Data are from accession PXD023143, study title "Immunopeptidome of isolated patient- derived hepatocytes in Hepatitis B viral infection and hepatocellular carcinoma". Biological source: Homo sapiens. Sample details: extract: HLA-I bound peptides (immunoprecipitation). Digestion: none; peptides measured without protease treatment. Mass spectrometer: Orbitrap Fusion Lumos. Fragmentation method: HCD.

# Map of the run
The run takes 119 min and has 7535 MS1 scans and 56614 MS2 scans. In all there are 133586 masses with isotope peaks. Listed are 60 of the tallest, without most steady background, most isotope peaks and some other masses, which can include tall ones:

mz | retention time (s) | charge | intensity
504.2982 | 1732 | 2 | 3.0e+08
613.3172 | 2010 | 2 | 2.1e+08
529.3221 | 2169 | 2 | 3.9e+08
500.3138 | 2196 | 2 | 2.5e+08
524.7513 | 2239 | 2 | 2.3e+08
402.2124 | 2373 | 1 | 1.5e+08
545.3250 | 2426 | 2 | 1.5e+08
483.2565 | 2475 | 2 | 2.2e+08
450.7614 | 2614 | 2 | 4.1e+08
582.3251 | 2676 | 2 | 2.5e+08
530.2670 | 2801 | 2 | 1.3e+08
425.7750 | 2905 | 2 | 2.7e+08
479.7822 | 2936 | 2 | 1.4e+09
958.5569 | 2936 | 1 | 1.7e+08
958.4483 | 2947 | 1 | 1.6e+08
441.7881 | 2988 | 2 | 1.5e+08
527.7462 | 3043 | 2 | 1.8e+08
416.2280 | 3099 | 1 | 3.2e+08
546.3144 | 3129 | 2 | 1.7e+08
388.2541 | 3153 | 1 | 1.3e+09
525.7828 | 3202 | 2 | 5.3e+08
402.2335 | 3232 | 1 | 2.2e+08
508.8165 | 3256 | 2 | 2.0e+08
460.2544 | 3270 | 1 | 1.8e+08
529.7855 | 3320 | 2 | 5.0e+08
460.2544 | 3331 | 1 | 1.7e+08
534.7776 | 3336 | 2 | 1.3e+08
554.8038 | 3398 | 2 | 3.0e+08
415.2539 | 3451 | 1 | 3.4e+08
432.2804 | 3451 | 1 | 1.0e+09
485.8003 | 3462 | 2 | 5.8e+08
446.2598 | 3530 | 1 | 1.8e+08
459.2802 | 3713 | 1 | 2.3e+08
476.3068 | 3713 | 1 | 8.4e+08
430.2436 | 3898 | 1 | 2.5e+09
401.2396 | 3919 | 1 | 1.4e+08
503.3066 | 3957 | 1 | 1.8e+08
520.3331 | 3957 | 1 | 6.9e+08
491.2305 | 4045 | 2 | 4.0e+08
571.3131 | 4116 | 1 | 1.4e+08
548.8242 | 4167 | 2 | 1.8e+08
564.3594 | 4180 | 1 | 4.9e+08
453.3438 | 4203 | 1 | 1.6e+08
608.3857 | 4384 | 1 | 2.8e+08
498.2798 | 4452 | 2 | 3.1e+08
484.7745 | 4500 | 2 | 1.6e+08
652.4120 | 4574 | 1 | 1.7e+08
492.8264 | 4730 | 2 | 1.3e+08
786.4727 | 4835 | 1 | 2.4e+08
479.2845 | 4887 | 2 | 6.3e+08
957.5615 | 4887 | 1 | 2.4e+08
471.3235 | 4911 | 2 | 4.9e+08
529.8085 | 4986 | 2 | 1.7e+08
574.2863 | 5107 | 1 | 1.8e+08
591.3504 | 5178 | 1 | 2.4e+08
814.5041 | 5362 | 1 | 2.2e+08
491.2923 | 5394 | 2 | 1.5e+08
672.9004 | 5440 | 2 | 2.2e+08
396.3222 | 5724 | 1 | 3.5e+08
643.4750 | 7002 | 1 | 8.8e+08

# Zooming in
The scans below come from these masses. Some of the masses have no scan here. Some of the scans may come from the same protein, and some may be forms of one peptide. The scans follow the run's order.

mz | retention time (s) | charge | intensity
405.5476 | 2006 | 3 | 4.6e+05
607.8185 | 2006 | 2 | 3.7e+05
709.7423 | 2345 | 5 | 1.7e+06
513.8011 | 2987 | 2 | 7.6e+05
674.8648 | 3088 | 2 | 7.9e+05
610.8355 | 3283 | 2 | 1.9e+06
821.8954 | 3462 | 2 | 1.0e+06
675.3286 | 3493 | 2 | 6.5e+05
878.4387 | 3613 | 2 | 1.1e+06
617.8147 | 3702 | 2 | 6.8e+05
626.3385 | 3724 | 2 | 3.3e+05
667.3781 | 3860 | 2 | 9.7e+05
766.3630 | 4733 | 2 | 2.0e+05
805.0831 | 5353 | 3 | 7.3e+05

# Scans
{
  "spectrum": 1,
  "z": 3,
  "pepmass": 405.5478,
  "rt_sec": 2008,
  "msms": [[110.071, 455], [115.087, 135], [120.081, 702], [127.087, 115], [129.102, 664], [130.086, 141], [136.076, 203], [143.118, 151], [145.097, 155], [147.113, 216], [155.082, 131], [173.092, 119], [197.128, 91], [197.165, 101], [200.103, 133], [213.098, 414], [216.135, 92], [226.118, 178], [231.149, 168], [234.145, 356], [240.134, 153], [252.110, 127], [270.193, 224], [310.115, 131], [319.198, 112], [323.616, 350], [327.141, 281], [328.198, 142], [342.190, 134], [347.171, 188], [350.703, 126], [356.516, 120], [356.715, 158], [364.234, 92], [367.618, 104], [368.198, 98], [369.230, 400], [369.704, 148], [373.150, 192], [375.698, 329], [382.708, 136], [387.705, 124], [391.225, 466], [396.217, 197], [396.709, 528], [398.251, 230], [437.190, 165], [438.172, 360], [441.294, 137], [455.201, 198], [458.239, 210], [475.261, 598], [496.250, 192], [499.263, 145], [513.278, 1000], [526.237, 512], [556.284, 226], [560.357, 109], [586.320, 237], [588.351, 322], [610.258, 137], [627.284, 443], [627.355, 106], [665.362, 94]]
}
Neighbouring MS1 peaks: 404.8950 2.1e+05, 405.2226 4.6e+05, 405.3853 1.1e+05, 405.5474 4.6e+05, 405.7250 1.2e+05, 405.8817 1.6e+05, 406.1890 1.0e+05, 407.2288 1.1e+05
Peptide matches:
1) KQAFITAQNHG: 0.99
Protein: Carbamoyl-phosphate synthase [ammonia], mitochondrial (CPS1, P31327)
Annotation: 110.071 immonium H, 120.081 b2-H2O++, 213.098 y2, 240.134 b2-NH3, 310.115 y3-NH3, 327.141 y3, 328.198 b3, 347.171 internal QAF, 437.190 y4-H2O, 438.172 y4-NH3, 455.201 y4, 458.239 b4-NH3, 526.237 y5, 560.357 a5, 588.351 b5, 610.258 y6-NH3, 627.284 y6

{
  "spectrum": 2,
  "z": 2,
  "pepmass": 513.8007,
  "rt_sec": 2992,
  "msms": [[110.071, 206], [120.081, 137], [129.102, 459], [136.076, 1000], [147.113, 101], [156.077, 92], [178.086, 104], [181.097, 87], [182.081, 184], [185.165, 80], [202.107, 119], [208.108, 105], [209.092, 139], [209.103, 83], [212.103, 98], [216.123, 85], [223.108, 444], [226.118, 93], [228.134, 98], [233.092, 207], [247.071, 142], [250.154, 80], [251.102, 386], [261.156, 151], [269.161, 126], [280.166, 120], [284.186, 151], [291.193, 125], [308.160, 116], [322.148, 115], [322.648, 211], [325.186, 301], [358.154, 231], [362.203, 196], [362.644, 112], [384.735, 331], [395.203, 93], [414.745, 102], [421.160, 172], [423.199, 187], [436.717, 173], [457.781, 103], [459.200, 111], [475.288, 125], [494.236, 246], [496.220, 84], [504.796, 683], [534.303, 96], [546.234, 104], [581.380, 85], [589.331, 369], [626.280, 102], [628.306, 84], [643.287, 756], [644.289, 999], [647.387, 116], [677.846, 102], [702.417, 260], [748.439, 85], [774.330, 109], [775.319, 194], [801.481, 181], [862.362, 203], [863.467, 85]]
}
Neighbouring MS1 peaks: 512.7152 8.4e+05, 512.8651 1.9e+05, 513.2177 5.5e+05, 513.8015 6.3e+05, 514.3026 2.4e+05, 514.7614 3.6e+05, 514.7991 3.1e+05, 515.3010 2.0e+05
Peptide matches:
1) QPVLNITNK: 0.99
Protein: Carbamoyl-phosphate synthase [ammonia], mitochondrial (CPS1, P31327)
Annotation: 129.102 y1-H2O, 147.113 y1, 208.108 b2-H2O, 209.092 b2-NH3, 226.118 b2, 261.156 y2, 308.160 b3-NH3, 325.186 b3, 362.203 y3, 475.288 y4, 504.796 precursor-H2O++, 534.303 b5-H2O, 589.331 y5, 647.387 b6-H2O, 702.417 y6, 748.439 b7-H2O, 801.481 y7, 863.467 b8-NH3

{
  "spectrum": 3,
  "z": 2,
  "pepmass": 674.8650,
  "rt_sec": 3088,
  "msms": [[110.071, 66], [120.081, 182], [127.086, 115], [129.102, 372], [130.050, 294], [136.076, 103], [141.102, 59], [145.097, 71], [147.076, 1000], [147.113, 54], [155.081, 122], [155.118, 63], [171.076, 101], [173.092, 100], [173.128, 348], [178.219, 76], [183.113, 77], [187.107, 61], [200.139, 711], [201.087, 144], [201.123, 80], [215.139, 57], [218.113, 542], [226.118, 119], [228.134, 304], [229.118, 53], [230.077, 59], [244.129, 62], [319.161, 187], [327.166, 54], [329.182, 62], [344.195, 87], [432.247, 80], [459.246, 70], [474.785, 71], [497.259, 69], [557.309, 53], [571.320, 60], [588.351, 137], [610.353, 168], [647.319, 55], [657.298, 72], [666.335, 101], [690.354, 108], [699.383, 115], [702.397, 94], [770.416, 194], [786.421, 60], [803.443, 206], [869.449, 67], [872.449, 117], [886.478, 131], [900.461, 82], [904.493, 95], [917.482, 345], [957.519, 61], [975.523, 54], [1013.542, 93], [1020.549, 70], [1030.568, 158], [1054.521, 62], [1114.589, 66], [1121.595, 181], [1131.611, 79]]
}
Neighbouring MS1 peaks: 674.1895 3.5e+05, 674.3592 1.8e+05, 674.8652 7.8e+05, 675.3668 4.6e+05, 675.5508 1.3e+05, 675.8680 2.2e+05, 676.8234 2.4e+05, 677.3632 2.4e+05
Peptide matches:
1) NITNKQAFITAQ: 0.99
Protein: Carbamoyl-phosphate synthase [ammonia], mitochondrial (CPS1, P31327)
Annotation: 120.081 immonium F, 130.050 y1-NH3, 145.097 internal TA-CO, 147.076 y1, 155.081 internal TA-H2O, 173.092 internal TA, 200.139 a2, 201.087 y2-NH3, 215.139 internal IT, 218.113 y2, 228.134 b2, 319.161 y3, 329.182 b3, 344.195 internal TNK, 432.247 y4, 459.246 b8++, 557.309 b10-H2O++, 571.320 b5, 699.383 b6, 770.416 b7, 900.461 b8-NH3, 917.482 b8, 1013.542 b9-NH3, 1020.549 y9, 1030.568 b9, 1114.589 b10-NH3, 1121.595 y10, 1131.611 b10

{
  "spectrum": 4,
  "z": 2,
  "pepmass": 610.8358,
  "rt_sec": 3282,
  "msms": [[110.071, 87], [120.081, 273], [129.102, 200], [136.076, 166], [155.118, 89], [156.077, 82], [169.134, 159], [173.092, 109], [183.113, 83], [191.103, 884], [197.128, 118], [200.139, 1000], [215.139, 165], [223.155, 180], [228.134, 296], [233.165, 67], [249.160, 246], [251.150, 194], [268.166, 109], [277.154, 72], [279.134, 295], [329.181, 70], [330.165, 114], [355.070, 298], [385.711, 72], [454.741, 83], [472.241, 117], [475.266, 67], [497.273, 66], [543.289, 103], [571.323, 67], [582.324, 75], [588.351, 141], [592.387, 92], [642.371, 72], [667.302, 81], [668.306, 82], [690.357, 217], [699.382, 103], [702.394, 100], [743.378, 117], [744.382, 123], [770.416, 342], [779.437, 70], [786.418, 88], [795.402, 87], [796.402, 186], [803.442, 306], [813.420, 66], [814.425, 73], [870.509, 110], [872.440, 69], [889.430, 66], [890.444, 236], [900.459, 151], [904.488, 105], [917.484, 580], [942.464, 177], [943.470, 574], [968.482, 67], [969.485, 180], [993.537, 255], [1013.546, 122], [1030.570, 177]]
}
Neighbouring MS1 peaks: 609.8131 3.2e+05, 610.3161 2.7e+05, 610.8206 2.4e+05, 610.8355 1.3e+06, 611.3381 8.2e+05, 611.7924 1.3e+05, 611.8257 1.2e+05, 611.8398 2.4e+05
Against scan 3, the neutral mass is about 128.06 Da lighter. Recurring here: scan 3's b2, b3, b5, b6, b7, b8 and b9. Moved by the same mass: that scan's y3 to 191.103 (y2 here), y10 to 993.537 (y9 here).
Peptide matches:
1) NITNKQAFITA: 0.99
Protein: Carbamoyl-phosphate synthase [ammonia], mitochondrial (CPS1, P31327)
Annotation: 120.081 immonium F, 173.092 y2-H2O, 191.103 y2, 197.128 internal IT-H2O, 200.139 a2, 215.139 internal IT, 228.134 b2, 329.181 b3, 385.711 b7++, 475.266 internal KQAF, 497.273 y9++, 571.323 b5, 699.382 b6, 770.416 b7, 900.459 b8-NH3, 917.484 b8, 993.537 y9, 1013.546 b9-NH3, 1030.570 b9

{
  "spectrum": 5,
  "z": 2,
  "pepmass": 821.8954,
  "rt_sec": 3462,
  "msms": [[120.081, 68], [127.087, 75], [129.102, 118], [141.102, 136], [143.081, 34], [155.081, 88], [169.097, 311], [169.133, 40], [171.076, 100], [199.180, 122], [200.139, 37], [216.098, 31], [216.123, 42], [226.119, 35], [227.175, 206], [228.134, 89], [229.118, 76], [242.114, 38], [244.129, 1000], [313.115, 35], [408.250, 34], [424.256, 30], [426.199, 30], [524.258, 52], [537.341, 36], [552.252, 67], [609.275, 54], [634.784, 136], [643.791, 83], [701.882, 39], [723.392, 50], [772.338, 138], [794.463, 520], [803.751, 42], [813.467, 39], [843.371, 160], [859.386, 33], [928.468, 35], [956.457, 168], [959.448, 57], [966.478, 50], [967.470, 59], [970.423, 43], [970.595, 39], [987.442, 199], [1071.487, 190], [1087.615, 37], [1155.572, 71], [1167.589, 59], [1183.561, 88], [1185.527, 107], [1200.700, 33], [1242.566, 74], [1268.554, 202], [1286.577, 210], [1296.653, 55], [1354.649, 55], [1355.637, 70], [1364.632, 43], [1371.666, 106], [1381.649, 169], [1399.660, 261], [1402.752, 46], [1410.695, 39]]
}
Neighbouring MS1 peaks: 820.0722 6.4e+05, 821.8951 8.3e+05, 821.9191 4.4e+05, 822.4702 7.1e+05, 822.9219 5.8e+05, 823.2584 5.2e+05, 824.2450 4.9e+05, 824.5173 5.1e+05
Peptide matches:
1) TAQNHGYALDNTLPAG: 0.99
Protein: Carbamoyl-phosphate synthase [ammonia], mitochondrial (CPS1, P31327)
Annotation: 141.102 internal PA-CO, 155.081 b2-H2O, 169.097 internal PA, 216.098 internal NT, 226.119 y3-H2O, 229.118 internal LD, 244.129 y3, 524.258 a5, 552.252 b5, 609.275 b6, 634.784 b12-H2O++, 643.791 b12++, 772.338 b7, 843.371 b8, 928.468 a9, 956.457 b9, 1071.487 b10, 1185.527 b11, 1268.554 b12-H2O, 1286.577 b12, 1371.666 a13, 1381.649 b13-H2O, 1399.660 b13
Probably mixed in: SMANRGQNQPVLNIT (2+, m/z 821.92): 859.386 b8, 987.442 b9, 1183.561 b11, 1296.653 b12, 1410.695 b13

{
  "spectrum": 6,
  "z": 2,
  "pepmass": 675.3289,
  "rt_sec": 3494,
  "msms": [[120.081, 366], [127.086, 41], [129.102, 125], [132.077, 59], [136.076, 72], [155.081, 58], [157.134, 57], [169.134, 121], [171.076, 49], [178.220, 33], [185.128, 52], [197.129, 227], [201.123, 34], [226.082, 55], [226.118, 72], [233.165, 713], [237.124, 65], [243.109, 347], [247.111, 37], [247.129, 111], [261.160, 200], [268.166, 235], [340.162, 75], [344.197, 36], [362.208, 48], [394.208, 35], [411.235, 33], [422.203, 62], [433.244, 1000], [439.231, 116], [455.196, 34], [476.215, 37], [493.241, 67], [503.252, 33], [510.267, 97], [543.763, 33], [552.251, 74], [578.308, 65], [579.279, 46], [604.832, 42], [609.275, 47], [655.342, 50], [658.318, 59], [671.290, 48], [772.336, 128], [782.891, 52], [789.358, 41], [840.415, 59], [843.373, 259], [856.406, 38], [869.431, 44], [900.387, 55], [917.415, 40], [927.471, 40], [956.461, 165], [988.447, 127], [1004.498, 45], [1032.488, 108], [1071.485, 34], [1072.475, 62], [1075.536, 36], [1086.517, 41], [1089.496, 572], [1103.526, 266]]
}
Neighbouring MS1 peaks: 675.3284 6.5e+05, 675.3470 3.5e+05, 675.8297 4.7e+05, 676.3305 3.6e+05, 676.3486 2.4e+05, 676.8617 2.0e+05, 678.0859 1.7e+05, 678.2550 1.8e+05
Peptide matches:
1) FITAQNHGYALD: 0.99
Protein: Carbamoyl-phosphate synthase [ammonia], mitochondrial (CPS1, P31327)
Annotation: 120.081 immonium F, 136.076 immonium Y, 157.134 internal AL-CO, 185.128 internal AL, 233.165 a2, 243.109 internal QN, 247.129 y2, 261.160 b2, 344.197 b3-H2O, 362.208 b3, 433.244 b4, 658.318 b6-NH3, 789.358 y7, 869.431 b8, 900.387 y8-NH3, 917.415 y8, 988.447 y9, 1004.498 a9, 1032.488 b9, 1071.485 y10-H2O, 1072.475 y10-NH3, 1075.536 a10, 1089.496 y10, 1103.526 b10

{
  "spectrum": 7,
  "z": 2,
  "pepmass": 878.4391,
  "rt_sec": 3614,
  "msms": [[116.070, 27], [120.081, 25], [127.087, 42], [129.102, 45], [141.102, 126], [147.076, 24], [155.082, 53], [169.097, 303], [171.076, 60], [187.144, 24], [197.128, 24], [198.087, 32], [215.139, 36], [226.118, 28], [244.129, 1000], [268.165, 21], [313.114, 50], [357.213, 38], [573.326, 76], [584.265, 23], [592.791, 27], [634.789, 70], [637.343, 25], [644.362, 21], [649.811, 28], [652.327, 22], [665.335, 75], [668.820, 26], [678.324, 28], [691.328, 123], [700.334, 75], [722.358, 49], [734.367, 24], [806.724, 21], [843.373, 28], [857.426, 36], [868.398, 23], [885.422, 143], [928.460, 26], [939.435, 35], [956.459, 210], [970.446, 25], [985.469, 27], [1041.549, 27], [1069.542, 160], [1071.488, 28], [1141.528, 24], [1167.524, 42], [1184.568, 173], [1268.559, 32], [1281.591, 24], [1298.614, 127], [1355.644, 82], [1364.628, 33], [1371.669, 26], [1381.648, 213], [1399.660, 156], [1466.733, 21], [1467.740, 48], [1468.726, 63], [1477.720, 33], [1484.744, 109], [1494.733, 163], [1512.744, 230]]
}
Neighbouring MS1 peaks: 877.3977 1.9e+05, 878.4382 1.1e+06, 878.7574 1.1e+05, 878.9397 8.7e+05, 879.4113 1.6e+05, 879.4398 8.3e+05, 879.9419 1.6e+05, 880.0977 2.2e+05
Compared with scan 5, the neutral mass is about 113.09 Da heavier. Recurring here: scan 5's y3. Moved by the same mass: scan 5's b5 to 665.335 (b6 here), b6 to 722.358 (b7 here), b7 to 885.422 (b8 here), b8 to 956.459 (b9 here), b9 to 1069.542 (b10 here).
Peptide matches:
1) ITAQNHGYALDNTLPAG: 0.99
Protein: Carbamoyl-phosphate synthase [ammonia], mitochondrial (CPS1, P31327)
Annotation: 141.102 internal PA-CO, 147.076 y2, 169.097 internal PA, 187.144 a2, 197.128 b2-H2O, 215.139 b2, 226.118 y3-H2O, 244.129 y3, 268.165 b3-H2O, 357.213 y4, 592.791 b11++, 637.343 a6, 649.811 b12++, 665.335 b6, 691.328 b13-H2O++, 700.334 b13++, 722.358 b7, 857.426 a8, 868.398 b8-NH3, 885.422 b8, 928.460 a9, 939.435 b9-NH3, 956.459 b9, 1041.549 a10, 1069.542 b10, 1184.568 b11, 1281.591 b12-NH3, 1298.614 b12, 1371.669 a13, 1381.648 b13-H2O, 1399.660 b13, 1484.744 a14, 1494.733 b14-H2O, 1512.744 b14

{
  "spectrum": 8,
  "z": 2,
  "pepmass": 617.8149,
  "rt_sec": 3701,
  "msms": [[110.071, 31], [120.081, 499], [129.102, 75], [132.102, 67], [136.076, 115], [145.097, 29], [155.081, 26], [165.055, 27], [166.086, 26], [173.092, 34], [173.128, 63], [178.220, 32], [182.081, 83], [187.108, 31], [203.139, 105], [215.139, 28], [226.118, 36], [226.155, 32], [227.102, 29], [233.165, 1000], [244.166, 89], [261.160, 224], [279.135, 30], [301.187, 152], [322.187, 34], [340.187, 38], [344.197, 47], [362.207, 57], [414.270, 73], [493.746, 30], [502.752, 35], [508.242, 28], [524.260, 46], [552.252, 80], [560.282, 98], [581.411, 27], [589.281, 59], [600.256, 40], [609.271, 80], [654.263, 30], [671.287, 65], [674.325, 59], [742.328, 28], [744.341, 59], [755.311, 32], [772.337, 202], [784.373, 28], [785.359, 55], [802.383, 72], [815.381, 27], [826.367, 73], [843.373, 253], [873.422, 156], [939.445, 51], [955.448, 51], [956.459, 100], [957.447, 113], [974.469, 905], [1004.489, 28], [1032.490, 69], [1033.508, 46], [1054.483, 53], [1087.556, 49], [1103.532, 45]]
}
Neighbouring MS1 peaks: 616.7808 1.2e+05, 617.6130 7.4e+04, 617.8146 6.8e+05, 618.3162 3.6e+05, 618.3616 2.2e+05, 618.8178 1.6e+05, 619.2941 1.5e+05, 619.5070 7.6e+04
Against scan 6, this peptide measures about 115.03 Da lighter. The peaks in common include that scan's b2, b3, b9 and b10. Moved by the same mass: that scan's y2 to 132.102 (y1 here), y7 to 674.325 (y6 here), y8 to 802.383 (y7 here), y9 to 873.422 (y8 here), y10 to 974.469 (y9 here).
Peptide matches:
1) FITAQNHGYAL: 0.99
Protein: Carbamoyl-phosphate synthase [ammonia], mitochondrial (CPS1, P31327)
Annotation: 110.071 immonium H, 120.081 immonium F, 132.102 y1, 136.076 immonium Y, 145.097 internal TA-CO, 155.081 internal TA-H2O, 173.092 internal TA, 203.139 y2, 215.139 internal IT, 233.165 a2, 261.160 b2, 344.197 b3-H2O, 362.207 b3, 560.282 y5, 674.325 y6, 785.359 y7-NH3, 802.383 y7, 873.422 y8, 956.459 y9-H2O, 957.447 y9-NH3, 974.469 y9, 1004.489 a9, 1032.490 b9, 1087.556 y10, 1103.532 b10

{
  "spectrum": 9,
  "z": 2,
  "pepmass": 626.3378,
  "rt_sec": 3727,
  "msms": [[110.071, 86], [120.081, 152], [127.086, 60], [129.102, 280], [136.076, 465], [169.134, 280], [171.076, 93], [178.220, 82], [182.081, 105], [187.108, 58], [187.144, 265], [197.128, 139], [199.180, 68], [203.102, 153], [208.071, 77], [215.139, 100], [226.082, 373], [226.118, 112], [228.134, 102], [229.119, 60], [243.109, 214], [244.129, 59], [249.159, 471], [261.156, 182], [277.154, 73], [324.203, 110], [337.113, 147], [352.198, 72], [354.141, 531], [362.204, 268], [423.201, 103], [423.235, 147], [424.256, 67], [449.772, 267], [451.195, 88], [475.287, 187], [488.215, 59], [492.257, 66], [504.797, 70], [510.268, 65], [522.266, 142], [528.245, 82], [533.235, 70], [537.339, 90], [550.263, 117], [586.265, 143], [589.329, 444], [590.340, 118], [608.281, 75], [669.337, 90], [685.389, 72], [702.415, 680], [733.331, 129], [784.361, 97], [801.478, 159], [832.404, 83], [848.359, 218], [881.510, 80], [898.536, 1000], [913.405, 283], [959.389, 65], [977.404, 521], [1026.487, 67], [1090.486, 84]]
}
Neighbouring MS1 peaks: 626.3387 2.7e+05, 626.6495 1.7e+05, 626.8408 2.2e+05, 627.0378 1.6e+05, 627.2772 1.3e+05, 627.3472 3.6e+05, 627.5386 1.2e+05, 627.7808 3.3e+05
Compared with scan 2, this peptide measures about 225.07 Da heavier. Recurring here: that scan's y2, y3, y4, y5, y6 and y7. Shifted by that mass: scan 2's b2 to 451.195 (b4 here), b3 to 550.263 (b5 here).
Peptide matches:
1) [Gln->pyro-Glu]-QNQPVLNITNK: 0.99
Protein: Carbamoyl-phosphate synthase [ammonia], mitochondrial (CPS1, P31327)
Annotation: 129.102 y1-H2O, 169.134 internal PV-CO, 187.144 internal IT-CO, 197.128 internal PV, 208.071 b2-H2O, 215.139 internal IT, 226.082 b2, 226.118 internal QP, 228.134 internal LN, 243.109 internal NQ, 244.129 y2-NH3, 261.156 y2, 337.113 b3-NH3, 354.141 b3, 362.204 y3, 424.256 internal PVLN, 449.772 y8++, 451.195 b4, 475.287 y4, 504.797 y9-H2O++, 522.266 a5, 533.235 b5-NH3, 537.339 internal PVLNI, 550.263 b5, 589.329 y5, 685.389 y6-NH3, 702.415 y6, 801.478 y7, 881.510 y8-NH3, 898.536 y8
Probably mixed in: YLEDFYTRM[Oxidation] (2+, m/z 627.28): 277.154 b2, 423.201 y3, 586.265 y4, 733.331 y5, 848.359 y6, 977.404 y7, 1090.486 y8

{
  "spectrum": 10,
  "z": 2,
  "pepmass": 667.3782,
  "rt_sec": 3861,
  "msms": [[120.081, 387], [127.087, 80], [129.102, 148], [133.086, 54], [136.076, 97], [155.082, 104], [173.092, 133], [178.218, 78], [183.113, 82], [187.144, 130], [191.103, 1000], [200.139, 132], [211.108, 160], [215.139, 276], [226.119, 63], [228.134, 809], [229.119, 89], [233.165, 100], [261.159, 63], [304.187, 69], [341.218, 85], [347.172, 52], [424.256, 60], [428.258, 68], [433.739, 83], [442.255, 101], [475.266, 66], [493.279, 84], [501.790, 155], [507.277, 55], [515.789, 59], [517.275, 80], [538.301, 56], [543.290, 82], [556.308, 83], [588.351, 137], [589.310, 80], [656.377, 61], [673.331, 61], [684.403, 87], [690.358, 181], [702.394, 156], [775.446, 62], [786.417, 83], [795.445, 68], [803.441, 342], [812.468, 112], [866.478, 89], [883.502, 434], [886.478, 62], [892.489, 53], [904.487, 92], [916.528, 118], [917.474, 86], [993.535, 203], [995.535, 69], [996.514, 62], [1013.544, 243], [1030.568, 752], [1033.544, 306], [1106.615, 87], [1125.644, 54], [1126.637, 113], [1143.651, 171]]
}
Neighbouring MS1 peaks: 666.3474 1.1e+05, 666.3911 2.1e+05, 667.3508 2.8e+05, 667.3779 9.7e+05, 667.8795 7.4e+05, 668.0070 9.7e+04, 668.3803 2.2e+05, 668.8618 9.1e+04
Against scan 4, this peptide measures about 113.08 Da heavier. Recurring here: that scan's y2 and y9. Shifted by that mass, divided by the ion's charge: that scan's b2 to 341.218 (b3 here), b5 to 684.403 (b6 here), b6 to 812.468 (b7 here), b7 to 883.502 (b8 here), b7++ to 442.255 (b8++ here).
Peptide matches:
1) LNITNKQAFITA: 0.99
Protein: Carbamoyl-phosphate synthase [ammonia], mitochondrial (CPS1, P31327)
Annotation: 120.081 immonium F, 173.092 y2-H2O, 187.144 internal IT-CO, 191.103 y2, 200.139 a2, 211.108 b2-NH3, 215.139 internal IT, 228.134 b2, 233.165 internal FI-CO, 261.159 internal FI, 304.187 y3, 341.218 b3, 347.172 internal QAF, 424.256 b4-H2O, 433.739 b8-NH3++, 442.255 b8++, 475.266 internal KQAF, 507.277 b9-NH3++, 515.789 b9++, 538.301 b5-H2O, 556.308 b5, 684.403 b6, 812.468 b7, 866.478 b8-NH3, 883.502 b8, 892.489 y8, 993.535 y9, 1013.544 b9-NH3, 1030.568 b9, 1106.615 y10, 1125.644 b10-H2O, 1143.651 b10

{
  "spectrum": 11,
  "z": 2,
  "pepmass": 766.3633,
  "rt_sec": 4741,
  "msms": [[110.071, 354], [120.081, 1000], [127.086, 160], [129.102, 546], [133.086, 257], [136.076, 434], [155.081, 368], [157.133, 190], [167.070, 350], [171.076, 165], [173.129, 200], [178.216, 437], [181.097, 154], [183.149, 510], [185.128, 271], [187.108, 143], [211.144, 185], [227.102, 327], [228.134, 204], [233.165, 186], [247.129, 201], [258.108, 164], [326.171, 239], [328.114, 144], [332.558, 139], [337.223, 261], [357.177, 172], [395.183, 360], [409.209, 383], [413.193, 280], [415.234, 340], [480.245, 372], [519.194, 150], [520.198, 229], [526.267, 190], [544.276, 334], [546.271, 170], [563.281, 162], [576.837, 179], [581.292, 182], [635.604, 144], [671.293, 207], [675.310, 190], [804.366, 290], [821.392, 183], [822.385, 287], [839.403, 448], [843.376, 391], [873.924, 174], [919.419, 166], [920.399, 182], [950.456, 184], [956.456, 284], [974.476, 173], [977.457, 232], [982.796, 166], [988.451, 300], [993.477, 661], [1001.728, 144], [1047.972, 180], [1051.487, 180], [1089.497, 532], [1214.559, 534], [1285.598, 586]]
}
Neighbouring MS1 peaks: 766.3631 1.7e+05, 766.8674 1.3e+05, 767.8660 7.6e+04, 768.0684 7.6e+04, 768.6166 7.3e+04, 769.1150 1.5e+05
Relative to scan 6, the neutral mass is about 182.07 Da heavier. The peaks in common include that scan's y2, y9 and y10. Moved by the same mass: scan 6's b3 to 544.276 (b5 here), b8 to 1051.487 (b10 here), b9 to 1214.559 (b11 here), b10 to 1285.598 (b12 here).
Peptide matches:
1) [Gln->pyro-Glu]-QAFITAQNHGYALD: 0.95
Protein: Carbamoyl-phosphate synthase [ammonia], mitochondrial (CPS1, P31327)
Annotation: 110.071 immonium H, 120.081 immonium F, 136.076 immonium Y, 155.081 a2, 247.129 y2, 395.183 y7++, 526.267 b5-H2O, 544.276 b5, 675.310 y6, 839.403 b8-H2O, 977.457 b9-NH3, 988.451 y9, 1051.487 b10, 1089.497 y10, 1214.559 b11, 1285.598 b12

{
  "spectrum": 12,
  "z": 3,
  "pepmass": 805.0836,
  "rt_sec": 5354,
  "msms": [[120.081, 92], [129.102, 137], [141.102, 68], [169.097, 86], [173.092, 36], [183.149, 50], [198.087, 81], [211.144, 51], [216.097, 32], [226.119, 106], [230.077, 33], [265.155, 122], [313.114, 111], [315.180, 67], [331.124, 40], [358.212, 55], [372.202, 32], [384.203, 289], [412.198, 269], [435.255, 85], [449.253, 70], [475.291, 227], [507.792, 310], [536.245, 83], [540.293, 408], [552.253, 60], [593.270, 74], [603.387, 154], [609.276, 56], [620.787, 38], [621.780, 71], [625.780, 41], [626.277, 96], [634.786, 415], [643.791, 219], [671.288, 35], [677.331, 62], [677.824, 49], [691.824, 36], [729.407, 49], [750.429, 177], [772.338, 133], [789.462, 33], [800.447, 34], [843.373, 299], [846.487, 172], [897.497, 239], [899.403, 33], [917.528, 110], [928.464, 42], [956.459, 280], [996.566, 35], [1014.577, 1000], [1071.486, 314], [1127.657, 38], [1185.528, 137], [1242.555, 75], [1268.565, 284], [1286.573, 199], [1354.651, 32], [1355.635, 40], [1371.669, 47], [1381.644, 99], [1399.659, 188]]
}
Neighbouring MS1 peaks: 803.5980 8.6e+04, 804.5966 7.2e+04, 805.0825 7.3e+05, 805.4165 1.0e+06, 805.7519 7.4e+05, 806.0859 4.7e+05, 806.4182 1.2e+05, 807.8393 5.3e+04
Compared with scan 5, the neutral mass is about 770.45 Da heavier. The peaks in common include scan 5's b7, b8, b9, b10, b11, b12, b12++ and b13. Shifted by that mass: scan 5's y3 to 1014.577 (y9 here).
Peptide matches:
1) TAQNHGYALDNTLPAGWKPLFV: 0.99
Protein: Carbamoyl-phosphate synthase [ammonia], mitochondrial (CPS1, P31327)
Annotation: 120.081 immonium F, 141.102 internal PA-CO, 169.097 internal PA, 173.092 b2, 183.149 internal LP-CO, 198.087 internal NT-H2O, 211.144 internal LP, 216.097 internal NT, 226.119 internal PAG, 230.077 internal DN, 265.155 y2, 313.114 internal DNT-H2O, 315.180 internal WK, 331.124 internal DNT, 358.212 internal PLF, 372.202 internal GWK, 412.198 internal PAGW, 475.291 y4, 507.792 y9++, 536.245 b10++, 540.293 internal PAGWK, 552.253 b5, 593.270 b11++, 603.387 y5, 609.276 b6, 634.786 b12-H2O++, 643.791 b12++, 691.824 b13-NH3++, 772.338 b7, 789.462 y6, 843.373 b8, 846.487 y7, 917.528 y8, 928.464 a9, 956.459 b9, 1014.577 y9, 1071.486 b10, 1127.657 y10, 1185.528 b11, 1268.565 b12-H2O, 1286.573 b12, 1371.669 a13, 1381.644 b13-H2O, 1399.659 b13

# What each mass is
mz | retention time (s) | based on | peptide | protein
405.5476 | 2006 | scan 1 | KQAFITAQNHG | CPS1
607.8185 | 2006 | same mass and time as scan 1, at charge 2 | KQAFITAQNHG | CPS1
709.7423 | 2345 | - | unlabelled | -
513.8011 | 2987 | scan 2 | QPVLNITNK | CPS1
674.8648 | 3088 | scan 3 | NITNKQAFITAQ | CPS1
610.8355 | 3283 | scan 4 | NITNKQAFITA | CPS1
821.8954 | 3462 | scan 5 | TAQNHGYALDNTLPAG | CPS1
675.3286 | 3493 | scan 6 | FITAQNHGYALD | CPS1
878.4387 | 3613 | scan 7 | ITAQNHGYALDNTLPAG | CPS1
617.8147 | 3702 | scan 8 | FITAQNHGYAL | CPS1
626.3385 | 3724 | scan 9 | [Gln->pyro-Glu]-QNQPVLNITNK | CPS1
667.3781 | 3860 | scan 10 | LNITNKQAFITA | CPS1
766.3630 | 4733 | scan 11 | [Gln->pyro-Glu]-QAFITAQNHGYALD | CPS1
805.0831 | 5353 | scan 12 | TAQNHGYALDNTLPAGWKPLFV | CPS1

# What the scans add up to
- Scans 1, 2, 3, 4, 5, 6, 7, 8, 9, 10, 11 and 12: 12 peptides of Carbamoyl-phosphate synthase [ammonia], mitochondrial (CPS1, P31327). These scans cover residues 318-354 of its 1500 residues.